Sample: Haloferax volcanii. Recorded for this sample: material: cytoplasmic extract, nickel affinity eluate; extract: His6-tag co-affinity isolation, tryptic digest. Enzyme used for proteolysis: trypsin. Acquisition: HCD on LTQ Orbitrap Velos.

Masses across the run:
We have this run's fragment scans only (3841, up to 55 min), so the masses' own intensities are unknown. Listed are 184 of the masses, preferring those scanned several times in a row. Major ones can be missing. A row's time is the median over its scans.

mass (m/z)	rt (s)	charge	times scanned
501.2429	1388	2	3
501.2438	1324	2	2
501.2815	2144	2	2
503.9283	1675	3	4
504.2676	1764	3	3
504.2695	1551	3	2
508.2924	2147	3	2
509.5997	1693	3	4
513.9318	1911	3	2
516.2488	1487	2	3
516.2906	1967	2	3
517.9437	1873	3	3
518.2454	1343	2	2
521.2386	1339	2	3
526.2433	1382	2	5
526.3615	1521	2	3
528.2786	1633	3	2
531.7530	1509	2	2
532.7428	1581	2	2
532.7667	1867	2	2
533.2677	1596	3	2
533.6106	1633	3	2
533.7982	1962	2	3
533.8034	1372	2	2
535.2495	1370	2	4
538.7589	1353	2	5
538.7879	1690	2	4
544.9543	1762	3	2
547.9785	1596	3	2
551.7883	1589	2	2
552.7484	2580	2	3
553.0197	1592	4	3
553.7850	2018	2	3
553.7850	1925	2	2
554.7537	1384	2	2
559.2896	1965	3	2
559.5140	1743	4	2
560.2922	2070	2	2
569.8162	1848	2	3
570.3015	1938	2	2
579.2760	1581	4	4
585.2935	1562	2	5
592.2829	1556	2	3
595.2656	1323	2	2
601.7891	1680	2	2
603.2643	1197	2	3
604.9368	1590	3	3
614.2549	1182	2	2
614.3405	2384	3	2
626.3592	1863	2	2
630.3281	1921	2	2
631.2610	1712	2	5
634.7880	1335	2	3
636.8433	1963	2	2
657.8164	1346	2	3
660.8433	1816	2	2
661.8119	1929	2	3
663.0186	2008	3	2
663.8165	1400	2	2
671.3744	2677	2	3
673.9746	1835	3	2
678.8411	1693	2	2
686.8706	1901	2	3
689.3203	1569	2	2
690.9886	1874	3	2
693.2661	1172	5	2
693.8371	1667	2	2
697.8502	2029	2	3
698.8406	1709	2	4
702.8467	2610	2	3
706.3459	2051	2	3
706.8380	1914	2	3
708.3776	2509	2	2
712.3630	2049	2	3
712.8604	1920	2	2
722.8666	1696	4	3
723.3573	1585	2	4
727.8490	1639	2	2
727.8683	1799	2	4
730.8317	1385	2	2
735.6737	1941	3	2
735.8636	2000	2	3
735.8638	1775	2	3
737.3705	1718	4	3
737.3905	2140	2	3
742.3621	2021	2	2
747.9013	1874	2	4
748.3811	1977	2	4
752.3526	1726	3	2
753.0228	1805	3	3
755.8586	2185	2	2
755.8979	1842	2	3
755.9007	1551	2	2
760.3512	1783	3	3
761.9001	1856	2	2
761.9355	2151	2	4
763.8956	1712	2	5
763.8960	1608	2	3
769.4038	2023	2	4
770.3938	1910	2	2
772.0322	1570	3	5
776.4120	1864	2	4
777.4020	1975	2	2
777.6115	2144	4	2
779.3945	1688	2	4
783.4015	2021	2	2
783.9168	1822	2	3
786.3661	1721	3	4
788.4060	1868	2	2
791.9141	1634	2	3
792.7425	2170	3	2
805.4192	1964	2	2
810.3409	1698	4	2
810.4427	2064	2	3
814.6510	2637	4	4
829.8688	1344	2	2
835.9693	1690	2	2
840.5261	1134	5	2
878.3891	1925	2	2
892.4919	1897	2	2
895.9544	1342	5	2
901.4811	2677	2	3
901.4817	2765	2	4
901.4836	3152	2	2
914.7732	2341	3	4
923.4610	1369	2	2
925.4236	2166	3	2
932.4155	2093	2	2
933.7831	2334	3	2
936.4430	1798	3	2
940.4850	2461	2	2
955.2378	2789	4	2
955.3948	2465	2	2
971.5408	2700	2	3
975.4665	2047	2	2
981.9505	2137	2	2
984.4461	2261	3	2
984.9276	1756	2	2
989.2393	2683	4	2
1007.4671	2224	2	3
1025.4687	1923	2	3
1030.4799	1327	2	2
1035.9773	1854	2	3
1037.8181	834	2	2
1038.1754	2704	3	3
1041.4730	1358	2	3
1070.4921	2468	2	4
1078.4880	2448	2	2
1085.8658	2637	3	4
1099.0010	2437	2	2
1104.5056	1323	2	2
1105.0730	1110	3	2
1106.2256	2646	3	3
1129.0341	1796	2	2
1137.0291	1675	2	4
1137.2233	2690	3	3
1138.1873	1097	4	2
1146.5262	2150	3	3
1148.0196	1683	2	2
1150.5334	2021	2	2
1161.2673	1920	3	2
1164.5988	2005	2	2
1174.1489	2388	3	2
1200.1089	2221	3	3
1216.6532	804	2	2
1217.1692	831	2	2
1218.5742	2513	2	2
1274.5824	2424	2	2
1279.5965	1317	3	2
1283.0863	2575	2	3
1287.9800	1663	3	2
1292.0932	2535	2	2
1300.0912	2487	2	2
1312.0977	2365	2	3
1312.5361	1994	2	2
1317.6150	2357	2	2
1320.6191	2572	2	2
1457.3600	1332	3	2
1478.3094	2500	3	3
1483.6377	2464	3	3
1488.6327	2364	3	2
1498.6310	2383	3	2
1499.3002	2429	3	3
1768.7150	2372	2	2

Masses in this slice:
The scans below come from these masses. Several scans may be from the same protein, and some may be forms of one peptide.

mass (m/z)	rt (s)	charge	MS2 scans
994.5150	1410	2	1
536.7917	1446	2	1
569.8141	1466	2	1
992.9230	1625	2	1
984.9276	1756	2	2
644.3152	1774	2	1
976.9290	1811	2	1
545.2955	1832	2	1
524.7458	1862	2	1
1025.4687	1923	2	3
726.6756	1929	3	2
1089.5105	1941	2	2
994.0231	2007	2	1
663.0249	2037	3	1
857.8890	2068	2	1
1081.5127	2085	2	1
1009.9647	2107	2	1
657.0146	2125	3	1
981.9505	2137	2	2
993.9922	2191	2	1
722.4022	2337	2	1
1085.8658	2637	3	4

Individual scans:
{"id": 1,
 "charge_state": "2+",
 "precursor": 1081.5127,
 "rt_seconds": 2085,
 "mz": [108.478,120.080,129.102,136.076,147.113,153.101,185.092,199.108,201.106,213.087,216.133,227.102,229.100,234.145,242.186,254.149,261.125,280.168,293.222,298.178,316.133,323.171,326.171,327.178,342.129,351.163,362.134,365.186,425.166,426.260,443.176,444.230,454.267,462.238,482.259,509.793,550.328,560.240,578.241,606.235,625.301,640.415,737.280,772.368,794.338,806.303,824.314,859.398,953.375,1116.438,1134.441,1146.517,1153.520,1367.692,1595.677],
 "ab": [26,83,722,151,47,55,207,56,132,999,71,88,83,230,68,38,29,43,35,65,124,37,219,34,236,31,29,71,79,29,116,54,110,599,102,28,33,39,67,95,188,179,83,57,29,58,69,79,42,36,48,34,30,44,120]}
Potential peptides:
1) LKPDIPEDTYMSFYPMSK (prob. 99%)
Protein: Heme-binding protein (JK351_12795, A0A8T5CGM3)
Fragment ions: 120.080 = imm F, 129.102 = y1-H2O, 136.076 = imm Y, 147.113 = y1, 216.133 = y2-H2O, 234.145 = y2, 242.186 = b2, 316.133 = internal PMS, 326.171 = internal PDI, 342.129 = internal PED, 365.186 = y3, 443.176 = internal PEDT, 444.230 = y4-H2O, 454.267 = b4, 462.238 = y4, 550.328 = b5-NH3, 625.301 = y5, 737.280 = internal PEDTYM, 772.368 = y6, 859.398 = y7, 1153.520 = y9, 1595.677 = y13

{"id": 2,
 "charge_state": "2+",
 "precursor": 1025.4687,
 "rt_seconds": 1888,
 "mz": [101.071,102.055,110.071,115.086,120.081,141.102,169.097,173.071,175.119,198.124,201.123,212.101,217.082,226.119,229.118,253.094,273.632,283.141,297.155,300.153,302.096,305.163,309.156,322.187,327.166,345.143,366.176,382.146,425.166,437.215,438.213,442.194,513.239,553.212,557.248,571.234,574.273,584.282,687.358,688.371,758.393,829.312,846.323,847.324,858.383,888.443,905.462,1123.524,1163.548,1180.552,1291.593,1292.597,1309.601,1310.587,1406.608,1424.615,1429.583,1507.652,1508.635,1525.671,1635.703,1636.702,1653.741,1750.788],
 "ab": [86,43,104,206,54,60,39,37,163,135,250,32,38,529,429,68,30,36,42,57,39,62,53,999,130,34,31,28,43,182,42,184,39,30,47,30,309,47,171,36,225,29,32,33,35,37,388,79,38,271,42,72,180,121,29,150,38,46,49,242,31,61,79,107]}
Potential peptides:
1) VEAPQTDEGW[Dioxidation]FALHDFR (prob. 90%)
Protein: Heme-binding protein (JK351_12795, A0A8T5CGM3)
Fragment ions: 101.071 = imm Q, 102.055 = imm E, 110.071 = imm H, 120.081 = imm F, 141.102 = internal AP-CO, 169.097 = internal AP, 175.119 = y1, 198.124 = internal PQ-CO, 201.123 = a2, 217.082 = internal TD, 226.119 = internal PQ, 229.118 = b2, 253.094 = internal HD, 297.155 = internal APQ, 300.153 = b3, 302.096 = internal DEG, 305.163 = y2-NH3, 309.156 = internal PQT-H2O, 322.187 = y2, 327.166 = internal PQT, 345.143 = internal QTD, 366.176 = internal LHD, 437.215 = y3, 442.194 = internal PQTD, 557.248 = y4-NH3, 571.234 = internal PQTDE, 574.273 = y4, 687.358 = y5, 758.393 = y6, 888.443 = y7-NH3, 905.462 = y7, 1123.524 = y8, 1180.552 = y9, 1291.593 = y10-H2O, 1309.601 = y10, 1406.608 = y11-H2O, 1424.615 = y11, 1507.652 = y12-H2O, 1508.635 = y12-NH3, 1525.671 = y12, 1635.703 = y13-H2O, 1636.702 = y13-NH3, 1653.741 = y13, 1750.788 = y14

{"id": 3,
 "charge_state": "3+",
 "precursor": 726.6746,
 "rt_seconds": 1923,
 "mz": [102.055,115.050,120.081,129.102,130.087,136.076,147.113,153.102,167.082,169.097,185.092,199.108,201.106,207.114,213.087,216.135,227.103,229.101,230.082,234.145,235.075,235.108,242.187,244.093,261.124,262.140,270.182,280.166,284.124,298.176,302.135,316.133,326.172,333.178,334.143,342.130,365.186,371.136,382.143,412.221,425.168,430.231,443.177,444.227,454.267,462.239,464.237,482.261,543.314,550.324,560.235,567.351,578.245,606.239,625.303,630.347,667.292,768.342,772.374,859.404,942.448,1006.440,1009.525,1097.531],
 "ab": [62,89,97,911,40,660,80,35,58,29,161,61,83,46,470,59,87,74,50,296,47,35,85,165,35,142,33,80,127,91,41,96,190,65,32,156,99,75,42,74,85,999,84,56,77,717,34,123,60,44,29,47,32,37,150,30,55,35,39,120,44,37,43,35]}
Relative to scan 1, the neutral mass is about 15.99 Da heavier. Shared peaks include that scan's b4, y1, y2, y3, y4, y5, y6 and y7.
Potential peptides:
1) LKPDIPEDTYM[Oxidation]SFYPMSK (prob. 99%)
Protein: Heme-binding protein (JK351_12795, A0A8T5CGM3)
Fragment ions: 102.055 = imm E, 120.081 = imm F, 129.102 = y1-H2O, 130.087 = y1-NH3, 136.076 = imm Y, 147.113 = y1, 216.135 = y2-H2O, 234.145 = y2, 242.187 = b2, 316.133 = internal PMS, 326.172 = internal PDI, 342.130 = internal PED, 365.186 = y3, 382.143 = internal M[Oxidation]SF, 443.177 = internal PEDT, 444.227 = y4-H2O, 454.267 = b4, 462.239 = y4, 550.324 = b5-NH3, 567.351 = b5, 606.239 = internal PEDTY, 625.303 = y5, 667.292 = internal PDIPED, 772.374 = y6, 859.404 = y7, 1006.440 = y8, 1009.525 = b9

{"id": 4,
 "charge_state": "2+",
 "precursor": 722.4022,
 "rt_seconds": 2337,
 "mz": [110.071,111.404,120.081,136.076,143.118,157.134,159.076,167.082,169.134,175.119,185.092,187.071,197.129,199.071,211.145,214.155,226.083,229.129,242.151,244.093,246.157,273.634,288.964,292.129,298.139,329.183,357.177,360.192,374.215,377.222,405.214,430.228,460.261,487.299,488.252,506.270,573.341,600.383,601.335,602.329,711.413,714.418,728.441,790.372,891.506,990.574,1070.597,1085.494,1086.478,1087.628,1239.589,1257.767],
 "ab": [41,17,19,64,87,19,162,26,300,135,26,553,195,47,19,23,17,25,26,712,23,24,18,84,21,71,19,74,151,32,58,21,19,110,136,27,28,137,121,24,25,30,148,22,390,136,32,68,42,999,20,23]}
Potential peptides:
1) DAGLPVYQLIGAAR (prob. 99%)
Protein: Enolase (JK351_03165, A0A8T5CWP6)
Fragment ions: 136.076 = imm Y, 159.076 = a2, 169.134 = internal PV-CO, 175.119 = y1, 187.071 = b2, 197.129 = internal PV, 211.145 = internal LP, 214.155 = internal QL-CO, 226.083 = b3-H2O, 229.129 = y2-NH3, 242.151 = internal QL, 244.093 = b3, 246.157 = y2, 292.129 = internal YQ, 329.183 = a4, 357.177 = b4, 360.192 = internal PVY, 374.215 = y4, 405.214 = internal YQL, 487.299 = y5, 488.252 = internal PVYQ, 600.383 = y6, 601.335 = internal PVYQL, 711.413 = y7-NH3, 714.418 = internal PVYQLI, 728.441 = y7, 891.506 = y8, 990.574 = y9, 1070.597 = b10, 1087.628 = y10

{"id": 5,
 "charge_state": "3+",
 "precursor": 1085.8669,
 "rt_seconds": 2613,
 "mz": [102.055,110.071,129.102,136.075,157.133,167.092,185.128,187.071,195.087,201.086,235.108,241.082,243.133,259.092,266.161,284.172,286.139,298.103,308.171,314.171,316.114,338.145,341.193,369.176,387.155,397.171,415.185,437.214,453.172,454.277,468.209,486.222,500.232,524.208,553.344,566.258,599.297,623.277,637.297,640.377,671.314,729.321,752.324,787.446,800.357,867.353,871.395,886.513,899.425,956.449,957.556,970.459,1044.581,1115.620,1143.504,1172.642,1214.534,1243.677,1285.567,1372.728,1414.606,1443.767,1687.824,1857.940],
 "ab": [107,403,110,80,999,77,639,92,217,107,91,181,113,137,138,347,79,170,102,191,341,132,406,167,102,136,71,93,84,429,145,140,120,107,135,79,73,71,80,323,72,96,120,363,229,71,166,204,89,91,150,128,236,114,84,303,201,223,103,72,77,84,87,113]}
Potential peptides:
1) AIEEGVAYLDAHEAVEDAEAGASAVFSVLGHK (prob. 99%)
Protein: Heme-binding protein (JK351_12795, A0A8T5CGM3)
Fragment ions: 102.055 = imm E, 110.071 = imm H, 129.102 = y1-H2O, 136.075 = imm Y, 157.133 = a2, 167.092 = internal GH-CO, 185.128 = b2, 187.071 = internal EG, 195.087 = internal GH, 201.086 = internal EA, 235.108 = internal AY, 241.082 = internal EE-H2O, 243.133 = internal IE, 259.092 = internal EE, 266.161 = y2-H2O, 284.172 = y2, 286.139 = internal EGV, 298.103 = internal EEG-H2O, 308.171 = internal LGH, 314.171 = b3, 316.114 = internal EEG, 338.145 = internal AHE, 341.193 = y3, 415.185 = internal EEGV, 437.214 = internal LDAH, 453.172 = internal DAHE, 454.277 = y4, 500.232 = b5, 553.344 = y5, 599.297 = b6, 640.377 = y6, 787.446 = y7, 886.513 = y8, 957.556 = y9, 1044.581 = y10, 1115.620 = y11, 1172.642 = y12, 1243.677 = y13, 1372.728 = y14, 1443.767 = y15, 1687.824 = y17, 1857.940 = y19

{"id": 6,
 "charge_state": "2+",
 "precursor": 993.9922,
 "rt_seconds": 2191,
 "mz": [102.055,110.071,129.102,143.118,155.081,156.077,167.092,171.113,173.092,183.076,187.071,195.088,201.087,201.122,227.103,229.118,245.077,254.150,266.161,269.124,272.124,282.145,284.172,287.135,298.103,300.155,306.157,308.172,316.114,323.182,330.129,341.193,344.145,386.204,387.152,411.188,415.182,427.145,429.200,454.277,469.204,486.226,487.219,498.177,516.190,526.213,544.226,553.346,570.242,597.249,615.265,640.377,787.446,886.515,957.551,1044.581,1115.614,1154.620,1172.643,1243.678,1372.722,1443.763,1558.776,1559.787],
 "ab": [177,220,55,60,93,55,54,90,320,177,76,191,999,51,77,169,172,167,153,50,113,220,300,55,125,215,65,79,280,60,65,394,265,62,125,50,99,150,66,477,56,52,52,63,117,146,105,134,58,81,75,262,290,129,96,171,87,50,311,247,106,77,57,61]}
Against scan 5, this peptide measures about 1268.61 Da lighter. The peaks in common include scan 5's y8, y9, y10, y11, y12, y13, y14 and y15.
Potential peptides:
1) EAVEDAEAGASAVFSVLGHK (prob. 99%)
Protein: Heme-binding protein (JK351_12795, A0A8T5CGM3)
Fragment ions: 102.055 = a1, 110.071 = imm H, 129.102 = y1-H2O, 143.118 = internal AV-CO, 167.092 = internal GH-CO, 171.113 = internal AV, 173.092 = a2, 183.076 = b2-H2O, 187.071 = internal DA, 195.088 = internal GH, 201.087 = b2, 201.122 = internal VE-CO, 229.118 = internal VE, 245.077 = internal ED, 266.161 = y2-H2O, 272.124 = internal AEA, 282.145 = b3-H2O, 284.172 = y2, 287.135 = internal AGAS, 298.103 = internal EDA-H2O, 300.155 = b3, 308.172 = internal LGH, 316.114 = internal EDA, 323.182 = y3-H2O, 341.193 = y3, 344.145 = internal VED, 387.152 = internal DAEA, 411.188 = b4-H2O, 415.182 = internal AVED, 429.200 = b4, 454.277 = y4, 526.213 = b5-H2O, 544.226 = b5, 553.346 = y5, 597.249 = b6-H2O, 615.265 = b6, 640.377 = y6, 787.446 = y7, 886.515 = y8, 957.551 = y9, 1044.581 = y10, 1115.614 = y11, 1172.643 = y12, 1243.678 = y13, 1372.722 = y14, 1443.763 = y15, 1558.776 = y16, 1559.787 = y16 13C

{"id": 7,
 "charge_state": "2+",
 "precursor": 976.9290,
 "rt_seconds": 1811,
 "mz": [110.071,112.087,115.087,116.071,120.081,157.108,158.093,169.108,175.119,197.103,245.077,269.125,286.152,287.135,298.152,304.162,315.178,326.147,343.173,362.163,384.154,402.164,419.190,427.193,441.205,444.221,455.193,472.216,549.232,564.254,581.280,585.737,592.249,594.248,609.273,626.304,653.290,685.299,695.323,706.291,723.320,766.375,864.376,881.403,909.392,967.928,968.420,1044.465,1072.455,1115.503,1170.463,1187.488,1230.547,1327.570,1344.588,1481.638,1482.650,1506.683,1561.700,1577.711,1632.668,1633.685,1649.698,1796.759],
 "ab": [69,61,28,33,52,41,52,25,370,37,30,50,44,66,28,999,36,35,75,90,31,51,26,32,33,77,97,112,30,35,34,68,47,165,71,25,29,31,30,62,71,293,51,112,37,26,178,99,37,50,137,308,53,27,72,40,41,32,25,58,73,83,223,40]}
Potential peptides:
1) RGEEHNWYDLSFDER (prob. 99%)
Protein: Heme-binding protein (JK351_12795, A0A8T5CGM3)
Fragment ions: 110.071 = imm H, 112.087 = imm R-NH3, 120.081 = imm F, 157.108 = y1-H2O, 158.093 = y1-NH3, 175.119 = y1, 197.103 = b2-NH3, 245.077 = internal DE, 286.152 = y2-H2O, 287.135 = y2-NH3, 304.162 = y2, 315.178 = a3, 326.147 = b3-NH3, 343.173 = b3, 402.164 = y3-NH3, 419.190 = y3, 441.205 = y7++, 444.221 = a4, 472.216 = b4, 549.232 = y4-NH3, 581.280 = a5, 585.737 = b9-NH3++, 592.249 = b5-NH3, 594.248 = b9++, 609.273 = b5, 653.290 = y5, 685.299 = b11-H2O++, 695.323 = a6, 706.291 = b6-NH3, 723.320 = b6, 766.375 = y6, 864.376 = y7-NH3, 881.403 = y7, 909.392 = b7, 967.928 = prec-H2O++, 968.420 = prec-NH3++, 1044.465 = y8, 1072.455 = b8, 1170.463 = b9-NH3, 1187.488 = b9, 1230.547 = y9, 1327.570 = y10-NH3, 1344.588 = y10, 1481.638 = y11, 1482.650 = y11 13C, 1632.668 = b13-NH3, 1633.685 = b13-NH3 13C, 1649.698 = b13, 1796.759 = y14

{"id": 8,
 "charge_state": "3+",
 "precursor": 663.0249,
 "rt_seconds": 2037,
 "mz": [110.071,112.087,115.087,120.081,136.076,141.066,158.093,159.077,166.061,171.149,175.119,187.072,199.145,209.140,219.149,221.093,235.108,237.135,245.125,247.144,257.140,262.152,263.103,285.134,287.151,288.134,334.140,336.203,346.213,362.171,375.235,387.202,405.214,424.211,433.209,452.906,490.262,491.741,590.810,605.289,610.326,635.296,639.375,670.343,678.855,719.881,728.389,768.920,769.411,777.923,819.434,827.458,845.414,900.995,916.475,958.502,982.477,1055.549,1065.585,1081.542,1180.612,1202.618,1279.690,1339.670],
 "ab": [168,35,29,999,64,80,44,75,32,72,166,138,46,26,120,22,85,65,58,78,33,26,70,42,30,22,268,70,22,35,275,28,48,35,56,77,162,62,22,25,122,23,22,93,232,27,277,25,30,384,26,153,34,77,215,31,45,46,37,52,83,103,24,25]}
Potential peptides:
1) ADFVVVHFRPTLDDISR (prob. 90%)
Protein: Heme-binding protein (JK351_12795, A0A8T5CGM3)
Fragment ions: 110.071 = imm H, 112.087 = imm R-NH3, 120.081 = imm F, 158.093 = y1-NH3, 159.077 = a2, 171.149 = internal VV-CO, 175.119 = y1, 187.072 = b2, 199.145 = internal VV, 209.140 = internal VH-CO, 219.149 = internal FV-CO, 235.108 = internal DF-CO, 237.135 = internal VH, 245.125 = y2-NH3, 247.144 = internal FV, 257.140 = internal HF-CO, 262.152 = y2, 263.103 = internal DF, 285.134 = internal HF, 334.140 = b3, 336.203 = internal VVH, 346.213 = internal FVV, 362.171 = internal DFV, 375.235 = y3, 405.214 = a4, 433.209 = b4, 490.262 = y4, 605.289 = y5, 610.326 = y10++, 670.343 = y11-NH3++, 678.855 = y11++, 719.881 = y12-NH3++, 728.389 = y12++, 768.920 = y13-H2O++, 769.411 = y13-NH3++, 777.923 = y13++, 827.458 = y14++, 900.995 = y15++, 916.475 = y8, 958.502 = y16++, 1055.549 = y9-NH3, 1202.618 = y10-NH3, 1339.670 = y11-NH3

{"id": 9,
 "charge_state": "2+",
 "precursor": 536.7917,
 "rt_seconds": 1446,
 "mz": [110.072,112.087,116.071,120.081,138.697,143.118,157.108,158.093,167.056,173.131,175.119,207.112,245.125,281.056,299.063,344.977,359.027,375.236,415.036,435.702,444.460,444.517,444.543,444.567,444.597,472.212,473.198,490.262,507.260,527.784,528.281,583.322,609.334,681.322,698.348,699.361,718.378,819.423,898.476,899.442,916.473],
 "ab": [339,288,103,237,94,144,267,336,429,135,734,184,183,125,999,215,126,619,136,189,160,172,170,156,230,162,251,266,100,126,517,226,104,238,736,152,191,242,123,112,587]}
Relative to scan 8, this peptide measures about 914.48 Da lighter. The peaks in common include scan 8's y1, y3, y4 and y8.
Potential peptides:
1) RPTLDDISR (prob. 99%)
Protein: Heme-binding protein (JK351_12795, A0A8T5CGM3)
Fragment ions: 112.087 = imm R-NH3, 157.108 = y1-H2O, 158.093 = y1-NH3, 175.119 = y1, 245.125 = y2-NH3, 375.236 = y3, 490.262 = y4, 527.784 = prec-H2O++, 528.281 = prec-NH3++, 583.322 = b5, 681.322 = b6-NH3, 698.348 = b6, 718.378 = y6, 819.423 = y7, 899.442 = y8-NH3, 916.473 = y8

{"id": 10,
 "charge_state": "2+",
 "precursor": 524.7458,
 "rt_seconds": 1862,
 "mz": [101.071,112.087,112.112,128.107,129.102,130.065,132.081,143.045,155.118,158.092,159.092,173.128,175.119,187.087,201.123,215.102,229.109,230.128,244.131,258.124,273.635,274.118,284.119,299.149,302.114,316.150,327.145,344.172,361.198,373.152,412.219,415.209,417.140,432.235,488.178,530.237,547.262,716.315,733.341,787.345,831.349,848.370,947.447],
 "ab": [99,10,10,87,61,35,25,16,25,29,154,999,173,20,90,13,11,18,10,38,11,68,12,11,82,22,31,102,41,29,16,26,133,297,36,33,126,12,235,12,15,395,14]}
Potential peptides:
1) TVDWDAWR (prob. 99%)
Protein: Heme-binding protein (JK351_12795, A0A8T5CGM3)
Fragment ions: 112.087 = imm R-NH3, 158.092 = y1-NH3, 159.092 = imm W, 173.128 = a2, 175.119 = y1, 201.123 = b2, 215.102 = internal VD, 230.128 = internal AW-CO, 258.124 = internal AW, 274.118 = internal DW-CO, 302.114 = internal DW, 316.150 = b3, 344.172 = y2-NH3, 361.198 = y2, 373.152 = internal WDA, 415.209 = y3-NH3, 417.140 = internal DWD, 432.235 = y3, 488.178 = internal DWDA, 530.237 = y4-NH3, 547.262 = y4, 716.315 = y5-NH3, 733.341 = y5, 831.349 = y6-NH3, 848.370 = y6

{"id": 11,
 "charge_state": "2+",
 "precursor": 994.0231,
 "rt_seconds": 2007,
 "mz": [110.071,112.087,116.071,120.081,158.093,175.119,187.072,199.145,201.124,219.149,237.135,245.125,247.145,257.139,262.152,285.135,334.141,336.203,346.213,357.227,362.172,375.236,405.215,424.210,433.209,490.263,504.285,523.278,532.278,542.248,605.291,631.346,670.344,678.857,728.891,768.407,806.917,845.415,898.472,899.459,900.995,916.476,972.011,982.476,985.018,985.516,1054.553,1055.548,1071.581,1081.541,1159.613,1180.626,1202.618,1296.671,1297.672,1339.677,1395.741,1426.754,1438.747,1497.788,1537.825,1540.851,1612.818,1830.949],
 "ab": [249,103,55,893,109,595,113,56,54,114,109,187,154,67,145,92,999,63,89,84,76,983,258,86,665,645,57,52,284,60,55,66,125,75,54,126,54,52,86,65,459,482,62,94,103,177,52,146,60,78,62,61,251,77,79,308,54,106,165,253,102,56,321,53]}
Same neutral mass as scan 8, in a different charge state and at about the same time. Recurring here: that scan's y1, y2, y3, y4, y5, y8, y11++ and y15++.
Potential peptides:
1) ADFVVVHFRPTLDDISR (prob. 99%)
Protein: Heme-binding protein (JK351_12795, A0A8T5CGM3)
Fragment ions: 110.071 = imm H, 112.087 = imm R-NH3, 120.081 = imm F, 158.093 = y1-NH3, 175.119 = y1, 187.072 = b2, 199.145 = internal VV, 201.124 = internal IS, 219.149 = internal FV-CO, 237.135 = internal VH, 245.125 = y2-NH3, 247.145 = internal FV, 257.139 = internal HF-CO, 262.152 = y2, 285.135 = internal HF, 334.141 = b3, 336.203 = internal VVH, 346.213 = internal FVV, 357.227 = y3-H2O, 362.172 = internal DFV, 375.236 = y3, 405.215 = a4, 433.209 = b4, 490.263 = y4, 504.285 = a5, 532.278 = b5, 542.248 = internal PTLDD, 605.291 = y5, 631.346 = b6, 670.344 = y11-NH3++, 678.857 = y11++, 768.407 = b7, 806.917 = b14++, 898.472 = y8-H2O, 900.995 = y15++, 916.476 = y8, 985.018 = prec-H2O++, 985.516 = prec-NH3++, 1054.553 = b9-NH3, 1055.548 = y9-NH3, 1071.581 = b9, 1202.618 = y10-NH3, 1339.677 = y11-NH3, 1438.747 = y12-NH3, 1497.788 = b13, 1537.825 = y13-NH3, 1612.818 = b14

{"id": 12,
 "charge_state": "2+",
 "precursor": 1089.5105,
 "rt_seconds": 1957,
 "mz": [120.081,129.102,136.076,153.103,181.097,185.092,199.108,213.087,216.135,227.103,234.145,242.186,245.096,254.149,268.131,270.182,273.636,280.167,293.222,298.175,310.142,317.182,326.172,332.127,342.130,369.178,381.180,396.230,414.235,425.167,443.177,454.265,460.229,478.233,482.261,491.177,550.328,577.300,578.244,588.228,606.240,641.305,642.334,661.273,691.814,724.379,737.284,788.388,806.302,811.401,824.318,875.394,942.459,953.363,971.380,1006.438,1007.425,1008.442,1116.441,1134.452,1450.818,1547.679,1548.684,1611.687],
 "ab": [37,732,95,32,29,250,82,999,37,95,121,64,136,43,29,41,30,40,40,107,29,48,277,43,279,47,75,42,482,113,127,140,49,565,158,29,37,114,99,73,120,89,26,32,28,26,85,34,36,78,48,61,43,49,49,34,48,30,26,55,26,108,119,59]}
Same neutral mass as scan 3, in a different charge state. A modification may sit on another residue here, which would move the fragments between the two sites. Shared peaks include that scan's b2, b4, y2 and y8.
Potential peptides:
1) LKPDIPEDTYMSFYPM[Oxidation]SK (prob. 99%)
Protein: Heme-binding protein (JK351_12795, A0A8T5CGM3)
Fragment ions: 120.081 = imm F, 129.102 = y1-H2O, 136.076 = imm Y, 216.135 = y2-H2O, 234.145 = y2, 242.186 = b2, 317.182 = y3-CH4SO, 326.172 = internal PDI, 332.127 = internal PM[Oxidation]S, 342.130 = internal PED, 381.180 = y3, 414.235 = y4-CH4SO, 443.177 = internal PEDT, 454.265 = b4, 478.233 = y4, 550.328 = b5-NH3, 577.300 = y5-CH4SO, 606.240 = internal PEDTY, 737.284 = internal PEDTYM, 811.401 = y7-CH4SO, 875.394 = y7, 1006.438 = y8, 1547.679 = y13-CH4SO, 1548.684 = y13-CH4SO 13C

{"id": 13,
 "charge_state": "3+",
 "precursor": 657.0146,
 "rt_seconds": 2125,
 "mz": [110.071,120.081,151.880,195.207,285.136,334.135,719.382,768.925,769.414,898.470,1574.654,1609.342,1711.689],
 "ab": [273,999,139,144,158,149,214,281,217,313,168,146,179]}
Potential peptides:
1) ADFVVVHFRPTLD[Dehydrated]DISR (prob. 15%)
2) ADFVVVHFRPTLDD[Dehydrated]ISR (prob. 15%)
3) ADFVVVHFRPT[Dehydrated]LDDISR (prob. 5%)
Protein: Heme-binding protein (JK351_12795, A0A8T5CGM3), if the peptide is right
Fragment ions (first sequence): 110.071 = imm H, 120.081 = imm F, 285.136 = y5-H2O++, 334.135 = b3, 719.382 = y12++, 768.925 = y13++, 898.470 = y8

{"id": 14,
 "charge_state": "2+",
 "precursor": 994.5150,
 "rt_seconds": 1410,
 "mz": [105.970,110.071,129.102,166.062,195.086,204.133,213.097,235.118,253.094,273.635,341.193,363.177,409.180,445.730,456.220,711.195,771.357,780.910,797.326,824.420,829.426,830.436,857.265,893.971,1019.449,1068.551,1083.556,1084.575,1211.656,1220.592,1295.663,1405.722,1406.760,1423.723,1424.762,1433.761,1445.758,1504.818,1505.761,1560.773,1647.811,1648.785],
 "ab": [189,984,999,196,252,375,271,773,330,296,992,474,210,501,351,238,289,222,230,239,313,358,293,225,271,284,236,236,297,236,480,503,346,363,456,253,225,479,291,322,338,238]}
Potential peptides: none found

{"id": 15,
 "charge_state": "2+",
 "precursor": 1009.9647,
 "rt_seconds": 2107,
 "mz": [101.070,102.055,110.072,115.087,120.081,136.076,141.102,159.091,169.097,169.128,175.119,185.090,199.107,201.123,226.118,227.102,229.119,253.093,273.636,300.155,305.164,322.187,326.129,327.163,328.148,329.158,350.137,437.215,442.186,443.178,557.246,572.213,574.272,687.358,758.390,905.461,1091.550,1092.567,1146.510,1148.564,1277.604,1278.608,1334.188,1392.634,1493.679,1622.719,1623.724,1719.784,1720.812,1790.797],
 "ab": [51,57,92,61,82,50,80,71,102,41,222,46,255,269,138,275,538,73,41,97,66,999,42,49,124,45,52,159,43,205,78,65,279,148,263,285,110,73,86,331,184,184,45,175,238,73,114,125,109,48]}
Compared with scan 2, the neutral mass is about 31.01 Da lighter. The peaks in common include that scan's b3, y1, y2, y3, y4, y5, y6 and y7. Moved by the same mass: that scan's y13 to 1622.719, y14 to 1719.784.
Potential peptides:
1) VEAPQ[Deamidated]TDEGWFALHDFR (prob. 99%)
Protein: Heme-binding protein (JK351_12795, A0A8T5CGM3)
Fragment ions: 102.055 = imm E, 110.072 = imm H, 120.081 = imm F, 141.102 = internal AP-CO, 159.091 = imm W, 169.097 = internal AP, 175.119 = y1, 199.107 = internal PQ[Deamidated]-CO, 201.123 = a2, 227.102 = internal PQ[Deamidated], 229.119 = b2, 253.093 = internal HD, 300.155 = b3, 305.164 = y2-NH3, 322.187 = y2, 328.148 = internal PQ[Deamidated]T, 437.215 = y3, 443.178 = internal PQ[Deamidated]TD, 557.246 = y4-NH3, 574.272 = y4, 687.358 = y5, 758.390 = y6, 905.461 = y7, 1091.550 = y8, 1148.564 = y9, 1277.604 = y10, 1278.608 = y10 13C, 1392.634 = y11, 1493.679 = y12, 1622.719 = y13, 1623.724 = y13 13C, 1719.784 = y14, 1790.797 = y15

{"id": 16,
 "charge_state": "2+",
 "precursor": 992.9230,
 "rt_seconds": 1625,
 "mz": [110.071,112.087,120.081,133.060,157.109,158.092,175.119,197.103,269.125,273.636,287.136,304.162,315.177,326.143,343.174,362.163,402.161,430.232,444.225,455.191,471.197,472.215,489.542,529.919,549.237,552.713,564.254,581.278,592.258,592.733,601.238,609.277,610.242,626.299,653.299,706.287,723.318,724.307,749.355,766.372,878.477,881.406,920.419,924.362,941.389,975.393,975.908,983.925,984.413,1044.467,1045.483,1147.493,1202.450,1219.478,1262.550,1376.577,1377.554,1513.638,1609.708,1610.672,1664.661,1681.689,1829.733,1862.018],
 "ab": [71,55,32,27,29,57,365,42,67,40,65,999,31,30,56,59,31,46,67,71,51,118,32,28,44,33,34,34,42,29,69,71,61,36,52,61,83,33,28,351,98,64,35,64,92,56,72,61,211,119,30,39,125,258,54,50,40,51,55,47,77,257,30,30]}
Against scan 7, the neutral mass is about 31.99 Da heavier. Recurring here: scan 7's b4, b5, b6, y1, y2, y6, y7 and y8. Moved by the same mass, divided by the ion's charge: that scan's b7 to 941.389, b9 to 1219.478, b9++ to 610.242, b13 to 1681.689, y10 to 1376.577.
Potential peptides:
1) RGEEHNW[Dioxidation]YDLSFDER (prob. 90%)
Protein: Heme-binding protein (JK351_12795, A0A8T5CGM3)
Fragment ions: 110.071 = imm H, 112.087 = imm R-NH3, 120.081 = imm F, 157.109 = y1-H2O, 158.092 = y1-NH3, 175.119 = y1, 197.103 = b2-NH3, 287.136 = y2-NH3, 304.162 = y2, 315.177 = a3, 326.143 = b3-NH3, 343.174 = b3, 402.161 = y3-NH3, 455.191 = b4-NH3, 471.197 = b7++, 472.215 = b4, 549.237 = y4-NH3, 581.278 = a5, 601.238 = b9-H2O++, 609.277 = b5, 610.242 = b9++, 706.287 = b6-NH3, 723.318 = b6, 749.355 = y6-NH3, 766.372 = y6, 881.406 = y7, 924.362 = b7-NH3, 941.389 = b7, 983.925 = prec-H2O++, 984.413 = prec-NH3++, 1044.467 = y8, 1202.450 = b9-NH3, 1219.478 = b9, 1376.577 = y10, 1513.638 = y11, 1664.661 = b13-NH3, 1681.689 = b13

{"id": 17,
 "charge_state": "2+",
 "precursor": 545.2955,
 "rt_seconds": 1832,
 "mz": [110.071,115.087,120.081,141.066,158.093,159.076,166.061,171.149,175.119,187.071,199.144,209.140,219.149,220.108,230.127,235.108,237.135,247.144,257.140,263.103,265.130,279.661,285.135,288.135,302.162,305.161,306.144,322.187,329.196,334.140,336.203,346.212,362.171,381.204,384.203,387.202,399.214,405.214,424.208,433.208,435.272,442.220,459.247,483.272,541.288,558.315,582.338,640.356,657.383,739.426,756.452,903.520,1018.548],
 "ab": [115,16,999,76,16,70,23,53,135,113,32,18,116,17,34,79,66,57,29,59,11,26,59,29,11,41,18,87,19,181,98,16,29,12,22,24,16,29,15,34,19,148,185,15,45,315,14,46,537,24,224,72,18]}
Compared with scan 11, the neutral mass is about 897.46 Da lighter. Shared peaks include scan 11's b2, b3, b4 and y1.
Potential peptides:
1) ADFVVVHFR (prob. 99%)
Protein: Heme-binding protein (JK351_12795, A0A8T5CGM3)
Fragment ions: 110.071 = imm H, 120.081 = imm F, 158.093 = y1-NH3, 159.076 = a2, 171.149 = internal VV-CO, 175.119 = y1, 187.071 = b2, 199.144 = internal VV, 209.140 = internal VH-CO, 219.149 = internal FV-CO, 235.108 = internal DF-CO, 237.135 = internal VH, 247.144 = internal FV, 257.140 = internal HF-CO, 263.103 = internal DF, 279.661 = y4++, 285.135 = internal HF, 305.161 = y2-NH3, 306.144 = a3, 322.187 = y2, 329.196 = y5++, 334.140 = b3, 336.203 = internal VVH, 346.212 = internal FVV, 362.171 = internal DFV, 384.203 = internal VHF, 405.214 = a4, 433.208 = b4, 435.272 = internal VVVH, 442.220 = y3-NH3, 459.247 = y3, 483.272 = internal VVHF, 541.288 = y4-NH3, 558.315 = y4, 640.356 = y5-NH3, 657.383 = y5, 739.426 = y6-NH3, 756.452 = y6, 903.520 = y7, 1018.548 = y8

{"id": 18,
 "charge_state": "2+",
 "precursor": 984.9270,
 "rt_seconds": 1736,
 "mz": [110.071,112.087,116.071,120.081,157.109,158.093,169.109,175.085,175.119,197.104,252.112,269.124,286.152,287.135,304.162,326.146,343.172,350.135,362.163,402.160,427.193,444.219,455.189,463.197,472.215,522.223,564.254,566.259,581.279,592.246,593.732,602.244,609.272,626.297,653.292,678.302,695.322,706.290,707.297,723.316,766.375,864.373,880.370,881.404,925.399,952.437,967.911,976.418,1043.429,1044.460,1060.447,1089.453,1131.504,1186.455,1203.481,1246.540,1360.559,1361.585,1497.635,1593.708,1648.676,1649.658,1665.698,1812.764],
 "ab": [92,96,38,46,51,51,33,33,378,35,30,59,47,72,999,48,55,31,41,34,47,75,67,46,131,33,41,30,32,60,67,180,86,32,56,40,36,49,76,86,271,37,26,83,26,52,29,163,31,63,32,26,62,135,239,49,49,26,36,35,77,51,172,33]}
Compared with scan 7, this peptide measures about 16.00 Da heavier. Recurring here: that scan's b5, b6, y1, y2, y5, y6, y7 and y8. Shifted by that mass, divided by the ion's charge: that scan's b7 to 925.399, b9 to 1203.481, b9++ to 602.244, b13 to 1665.698, y9 to 1246.540.
Potential peptides:
1) RGEEHNW[Oxidation]YDLSFDER (prob. 90%)
Protein: Heme-binding protein (JK351_12795, A0A8T5CGM3)
Fragment ions: 110.071 = imm H, 112.087 = imm R-NH3, 120.081 = imm F, 157.109 = y1-H2O, 158.093 = y1-NH3, 175.119 = y1, 197.104 = b2-NH3, 252.112 = internal HN, 286.152 = y2-H2O, 287.135 = y2-NH3, 304.162 = y2, 326.146 = b3-NH3, 343.172 = b3, 350.135 = internal SFD, 402.160 = y3-NH3, 444.219 = a4, 455.189 = b4-NH3, 463.197 = b7++, 472.215 = b4, 566.259 = y4, 581.279 = a5, 592.246 = b5-NH3, 593.732 = b9-NH3++, 602.244 = b9++, 609.272 = b5, 653.292 = y5, 695.322 = a6, 706.290 = b6-NH3, 723.316 = b6, 766.375 = y6, 864.373 = y7-NH3, 881.404 = y7, 925.399 = b7, 976.418 = prec-NH3++, 1044.460 = y8, 1186.455 = b9-NH3, 1203.481 = b9, 1246.540 = y9, 1360.559 = y10, 1497.635 = y11, 1648.676 = b13-NH3, 1665.698 = b13, 1812.764 = y14

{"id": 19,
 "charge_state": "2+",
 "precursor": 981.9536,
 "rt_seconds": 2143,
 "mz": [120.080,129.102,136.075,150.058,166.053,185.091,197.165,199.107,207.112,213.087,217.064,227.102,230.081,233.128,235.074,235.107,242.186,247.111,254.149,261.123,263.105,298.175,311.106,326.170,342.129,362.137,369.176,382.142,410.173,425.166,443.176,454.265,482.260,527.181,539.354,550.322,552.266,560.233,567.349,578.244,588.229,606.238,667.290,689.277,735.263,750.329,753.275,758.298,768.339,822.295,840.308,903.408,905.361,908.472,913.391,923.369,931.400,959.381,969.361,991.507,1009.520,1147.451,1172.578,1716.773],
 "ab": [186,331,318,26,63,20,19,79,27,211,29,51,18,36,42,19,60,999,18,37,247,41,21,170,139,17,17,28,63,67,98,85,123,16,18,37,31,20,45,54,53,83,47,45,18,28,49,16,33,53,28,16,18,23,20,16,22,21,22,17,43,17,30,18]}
Relative to scan 3, this peptide measures about 215.11 Da lighter. The peaks in common include scan 3's b2, b4, b5 and b9.
Potential peptides:
1) LKPDIPEDTYM[Oxidation]SFYPM (prob. 90%)
Protein: Heme-binding protein (JK351_12795, A0A8T5CGM3)
Fragment ions: 120.080 = imm F, 136.075 = imm Y, 150.058 = y1, 185.091 = internal PD-CO, 199.107 = internal PE-CO, 207.112 = internal SF-CO, 213.087 = internal PD, 217.064 = internal M[Oxidation]S-H2O, 227.102 = internal PE, 233.128 = internal YP-CO, 235.074 = internal M[Oxidation]S, 235.107 = internal SF, 242.186 = b2, 247.111 = y2, 261.123 = internal YP, 311.106 = internal YM[Oxidation], 326.170 = internal PDI, 342.129 = internal PED, 382.142 = internal M[Oxidation]SF, 410.173 = y3, 443.176 = internal PEDT, 454.265 = b4, 527.181 = internal DTYM[Oxidation], 539.354 = a5, 550.322 = b5-NH3, 552.266 = internal PDIPE, 567.349 = b5, 606.238 = internal PEDTY, 667.290 = internal PDIPED, 753.275 = internal PEDTYM[Oxidation], 908.472 = b8, 991.507 = b9-H2O, 1009.520 = b9, 1172.578 = b10, 1716.773 = b14

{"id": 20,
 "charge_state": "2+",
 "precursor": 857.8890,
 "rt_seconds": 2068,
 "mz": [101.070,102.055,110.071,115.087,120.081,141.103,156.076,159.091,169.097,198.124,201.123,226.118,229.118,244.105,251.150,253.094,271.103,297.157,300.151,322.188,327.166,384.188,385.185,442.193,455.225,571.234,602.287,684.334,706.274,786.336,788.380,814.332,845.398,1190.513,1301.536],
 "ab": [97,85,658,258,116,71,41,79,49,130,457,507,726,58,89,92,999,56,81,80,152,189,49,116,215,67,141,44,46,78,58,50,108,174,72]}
Compared with scan 2, the neutral mass is about 335.16 Da lighter. Recurring here: that scan's b2 and b3. Moved by the same mass: scan 2's y8 to 788.380 (y6 here), y9 to 845.398 (y7 here), y12 to 1190.513 (y10 here).
Potential peptides:
1) VEAPQTDEGWFALHD (prob. 99%)
Protein: Heme-binding protein (JK351_12795, A0A8T5CGM3)
Fragment ions: 101.070 = imm Q, 102.055 = imm E, 110.071 = imm H, 120.081 = imm F, 141.103 = internal AP-CO, 159.091 = imm W, 169.097 = internal AP, 198.124 = internal PQ-CO, 201.123 = a2, 226.118 = internal PQ, 229.118 = b2, 251.150 = internal LH, 253.094 = y2-H2O, 271.103 = y2, 297.157 = internal APQ, 300.151 = b3, 322.188 = internal ALH, 327.166 = internal PQT, 384.188 = y3, 442.193 = internal PQTD, 455.225 = y4, 571.234 = internal PQTDE, 602.287 = y5, 788.380 = y6, 845.398 = y7, 1190.513 = y10, 1301.536 = y11-NH3

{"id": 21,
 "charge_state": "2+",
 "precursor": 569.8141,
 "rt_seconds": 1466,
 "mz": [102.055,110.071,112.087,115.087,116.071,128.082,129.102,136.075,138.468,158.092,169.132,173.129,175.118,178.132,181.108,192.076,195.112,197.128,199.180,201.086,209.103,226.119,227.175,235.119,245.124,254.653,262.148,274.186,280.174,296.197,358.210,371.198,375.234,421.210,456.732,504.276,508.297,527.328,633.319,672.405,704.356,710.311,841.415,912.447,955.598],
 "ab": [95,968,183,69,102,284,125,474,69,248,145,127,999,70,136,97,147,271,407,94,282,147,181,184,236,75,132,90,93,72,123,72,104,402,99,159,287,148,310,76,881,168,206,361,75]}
Potential peptides:
1) LLAHAEELSR (prob. 99%)
Protein: tRNA carboxymethyluridine synthase (JK351_16250, A0A8T5D2H9)
Fragment ions: 102.055 = imm E, 110.071 = imm H, 112.087 = imm R-NH3, 158.092 = y1-NH3, 175.118 = y1, 181.108 = internal AH-CO, 199.180 = a2, 201.086 = internal AE, 209.103 = internal AH, 227.175 = b2, 245.124 = y2-NH3, 262.148 = y2, 358.210 = y3-NH3, 375.234 = y3, 421.210 = y7++, 456.732 = y8++, 504.276 = y4, 633.319 = y5, 704.356 = y6, 841.415 = y7, 912.447 = y8

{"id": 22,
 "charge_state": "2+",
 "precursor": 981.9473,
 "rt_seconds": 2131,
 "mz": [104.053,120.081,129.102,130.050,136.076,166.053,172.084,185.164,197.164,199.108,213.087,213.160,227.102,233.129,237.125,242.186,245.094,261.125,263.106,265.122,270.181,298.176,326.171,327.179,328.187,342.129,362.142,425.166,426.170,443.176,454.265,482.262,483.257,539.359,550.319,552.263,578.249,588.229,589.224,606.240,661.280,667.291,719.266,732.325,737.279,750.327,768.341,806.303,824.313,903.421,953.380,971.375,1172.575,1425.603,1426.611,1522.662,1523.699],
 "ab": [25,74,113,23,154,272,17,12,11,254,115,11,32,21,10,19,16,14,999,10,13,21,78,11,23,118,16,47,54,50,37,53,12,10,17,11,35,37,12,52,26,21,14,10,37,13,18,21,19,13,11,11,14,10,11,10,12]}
The same precursor as scan 19 and at about the same time. A modification may sit on another residue here, which would move the fragments between the two sites. Recurring here: that scan's b2, b4 and b10.
Potential peptides:
1) LKPDIPEDTYMSFYPM[Oxidation] (prob. 80%)
Protein: Heme-binding protein (JK351_12795, A0A8T5CGM3), if the peptide is right
Fragment ions: 104.053 = imm M, 120.081 = imm F, 136.076 = imm Y, 166.053 = y1, 199.108 = y2-CH4SO, 213.087 = internal PD, 227.102 = internal PE, 233.129 = internal YP-CO, 242.186 = b2, 245.094 = y2-H2O, 261.125 = internal YP, 263.106 = y2, 326.171 = internal PDI, 342.129 = internal PED, 426.170 = y3, 443.176 = internal PEDT, 454.265 = b4, 550.319 = b5-NH3, 552.263 = internal PDIPE, 606.240 = internal PEDTY, 667.291 = internal PDIPED, 737.279 = internal PEDTYM, 1172.575 = b10

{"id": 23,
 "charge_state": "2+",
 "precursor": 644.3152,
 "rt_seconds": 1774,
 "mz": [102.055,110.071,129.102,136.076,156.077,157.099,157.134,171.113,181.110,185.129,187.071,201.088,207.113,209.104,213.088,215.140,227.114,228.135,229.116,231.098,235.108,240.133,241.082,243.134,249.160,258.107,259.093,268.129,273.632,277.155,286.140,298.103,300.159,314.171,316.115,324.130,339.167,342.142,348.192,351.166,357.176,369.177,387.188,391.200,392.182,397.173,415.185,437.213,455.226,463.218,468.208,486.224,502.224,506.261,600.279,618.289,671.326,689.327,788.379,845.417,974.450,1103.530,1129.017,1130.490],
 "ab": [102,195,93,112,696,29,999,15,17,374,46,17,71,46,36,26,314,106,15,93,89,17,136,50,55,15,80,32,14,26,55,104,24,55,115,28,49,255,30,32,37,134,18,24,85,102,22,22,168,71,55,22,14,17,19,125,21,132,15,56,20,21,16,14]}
Potential peptides:
1) AIEEGVAYLDAH (prob. 99%)
Protein: Heme-binding protein (JK351_12795, A0A8T5CGM3)
Fragment ions: 102.055 = imm E, 110.071 = imm H, 129.102 = internal GV-CO, 136.076 = imm Y, 156.077 = y1, 157.099 = internal GV, 157.134 = a2, 171.113 = internal VA, 185.129 = b2, 187.071 = internal EG, 207.113 = internal AY-CO, 209.104 = y2-H2O, 215.140 = internal IE-CO, 227.114 = y2, 228.135 = internal GVA, 229.116 = internal LD, 231.098 = internal EE-CO, 235.108 = internal AY, 241.082 = internal EE-H2O, 243.134 = internal IE, 249.160 = internal YL-CO, 259.093 = internal EE, 268.129 = internal EGV-H2O, 277.155 = internal YL, 286.140 = internal EGV, 298.103 = internal EEG-H2O, 314.171 = b3, 316.115 = internal EEG, 324.130 = y3-H2O, 342.142 = y3, 348.192 = internal AYL, 357.176 = internal EGVA, 391.200 = internal GVAY, 392.182 = internal YLD, 415.185 = internal EEGV, 437.213 = y4-H2O, 455.226 = y4, 463.218 = internal AYLD, 600.279 = y5-H2O, 618.289 = y5, 689.327 = y6, 845.417 = y8, 974.450 = y9

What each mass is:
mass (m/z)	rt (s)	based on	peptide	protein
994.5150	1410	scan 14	not assigned	-
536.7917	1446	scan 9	RPTLDDISR	Heme-binding protein (A0A8T5CGM3)
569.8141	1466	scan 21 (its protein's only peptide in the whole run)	LLAHAEELSR	tRNA carboxymethyluridine synthase (A0A8T5D2H9) (rests on one peptide)
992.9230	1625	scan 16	RGEEHNW[Dioxidation]YDLSFDER	Heme-binding protein (A0A8T5CGM3)
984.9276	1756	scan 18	RGEEHNW[Oxidation]YDLSFDER	Heme-binding protein (A0A8T5CGM3)
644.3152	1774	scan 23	AIEEGVAYLDAH	Heme-binding protein (A0A8T5CGM3)
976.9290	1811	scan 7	RGEEHNWYDLSFDER	Heme-binding protein (A0A8T5CGM3)
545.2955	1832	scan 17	ADFVVVHFR	Heme-binding protein (A0A8T5CGM3)
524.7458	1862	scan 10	TVDWDAWR	Heme-binding protein (A0A8T5CGM3)
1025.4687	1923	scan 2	VEAPQTDEGW[Dioxidation]FALHDFR	Heme-binding protein (A0A8T5CGM3)
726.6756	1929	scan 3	LKPDIPEDTYM[Oxidation]SFYPMSK	Heme-binding protein (A0A8T5CGM3)
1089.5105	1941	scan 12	LKPDIPEDTYMSFYPM[Oxidation]SK	Heme-binding protein (A0A8T5CGM3)
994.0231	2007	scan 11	ADFVVVHFRPTLDDISR	Heme-binding protein (A0A8T5CGM3)
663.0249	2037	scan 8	ADFVVVHFRPTLDDISR	Heme-binding protein (A0A8T5CGM3)
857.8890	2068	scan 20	VEAPQTDEGWFALHD	Heme-binding protein (A0A8T5CGM3)
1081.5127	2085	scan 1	LKPDIPEDTYMSFYPMSK	Heme-binding protein (A0A8T5CGM3)
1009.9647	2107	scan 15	VEAPQ[Deamidated]TDEGWFALHDFR	Heme-binding protein (A0A8T5CGM3)
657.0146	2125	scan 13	ADFVVVHFRPTLD[Dehydrated]DISR (only a guess)	Heme-binding protein (A0A8T5CGM3), if the peptide is right
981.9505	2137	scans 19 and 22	LKPDIPEDTYM[Oxidation]SFYPM	Heme-binding protein (A0A8T5CGM3)
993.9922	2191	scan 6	EAVEDAEAGASAVFSVLGHK	Heme-binding protein (A0A8T5CGM3)
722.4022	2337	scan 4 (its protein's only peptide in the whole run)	DAGLPVYQLIGAAR	Enolase (A0A8T5CWP6) (rests on one peptide)
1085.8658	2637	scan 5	AIEEGVAYLDAHEAVEDAEAGASAVFSVLGHK	Heme-binding protein (A0A8T5CGM3)

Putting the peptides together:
- Scans 1, 2, 3, 5, 6, 7, 8, 9, 10, 11, 12, 15, 16, 17, 18, 19, 20 and 23: 12 peptides of Heme-binding protein (JK351_12795, A0A8T5CGM3). These scans cover residues 2-26, 36-84, 138-155 and 157-171 of its 501 residues. Scans 13 and 22 may belong here too.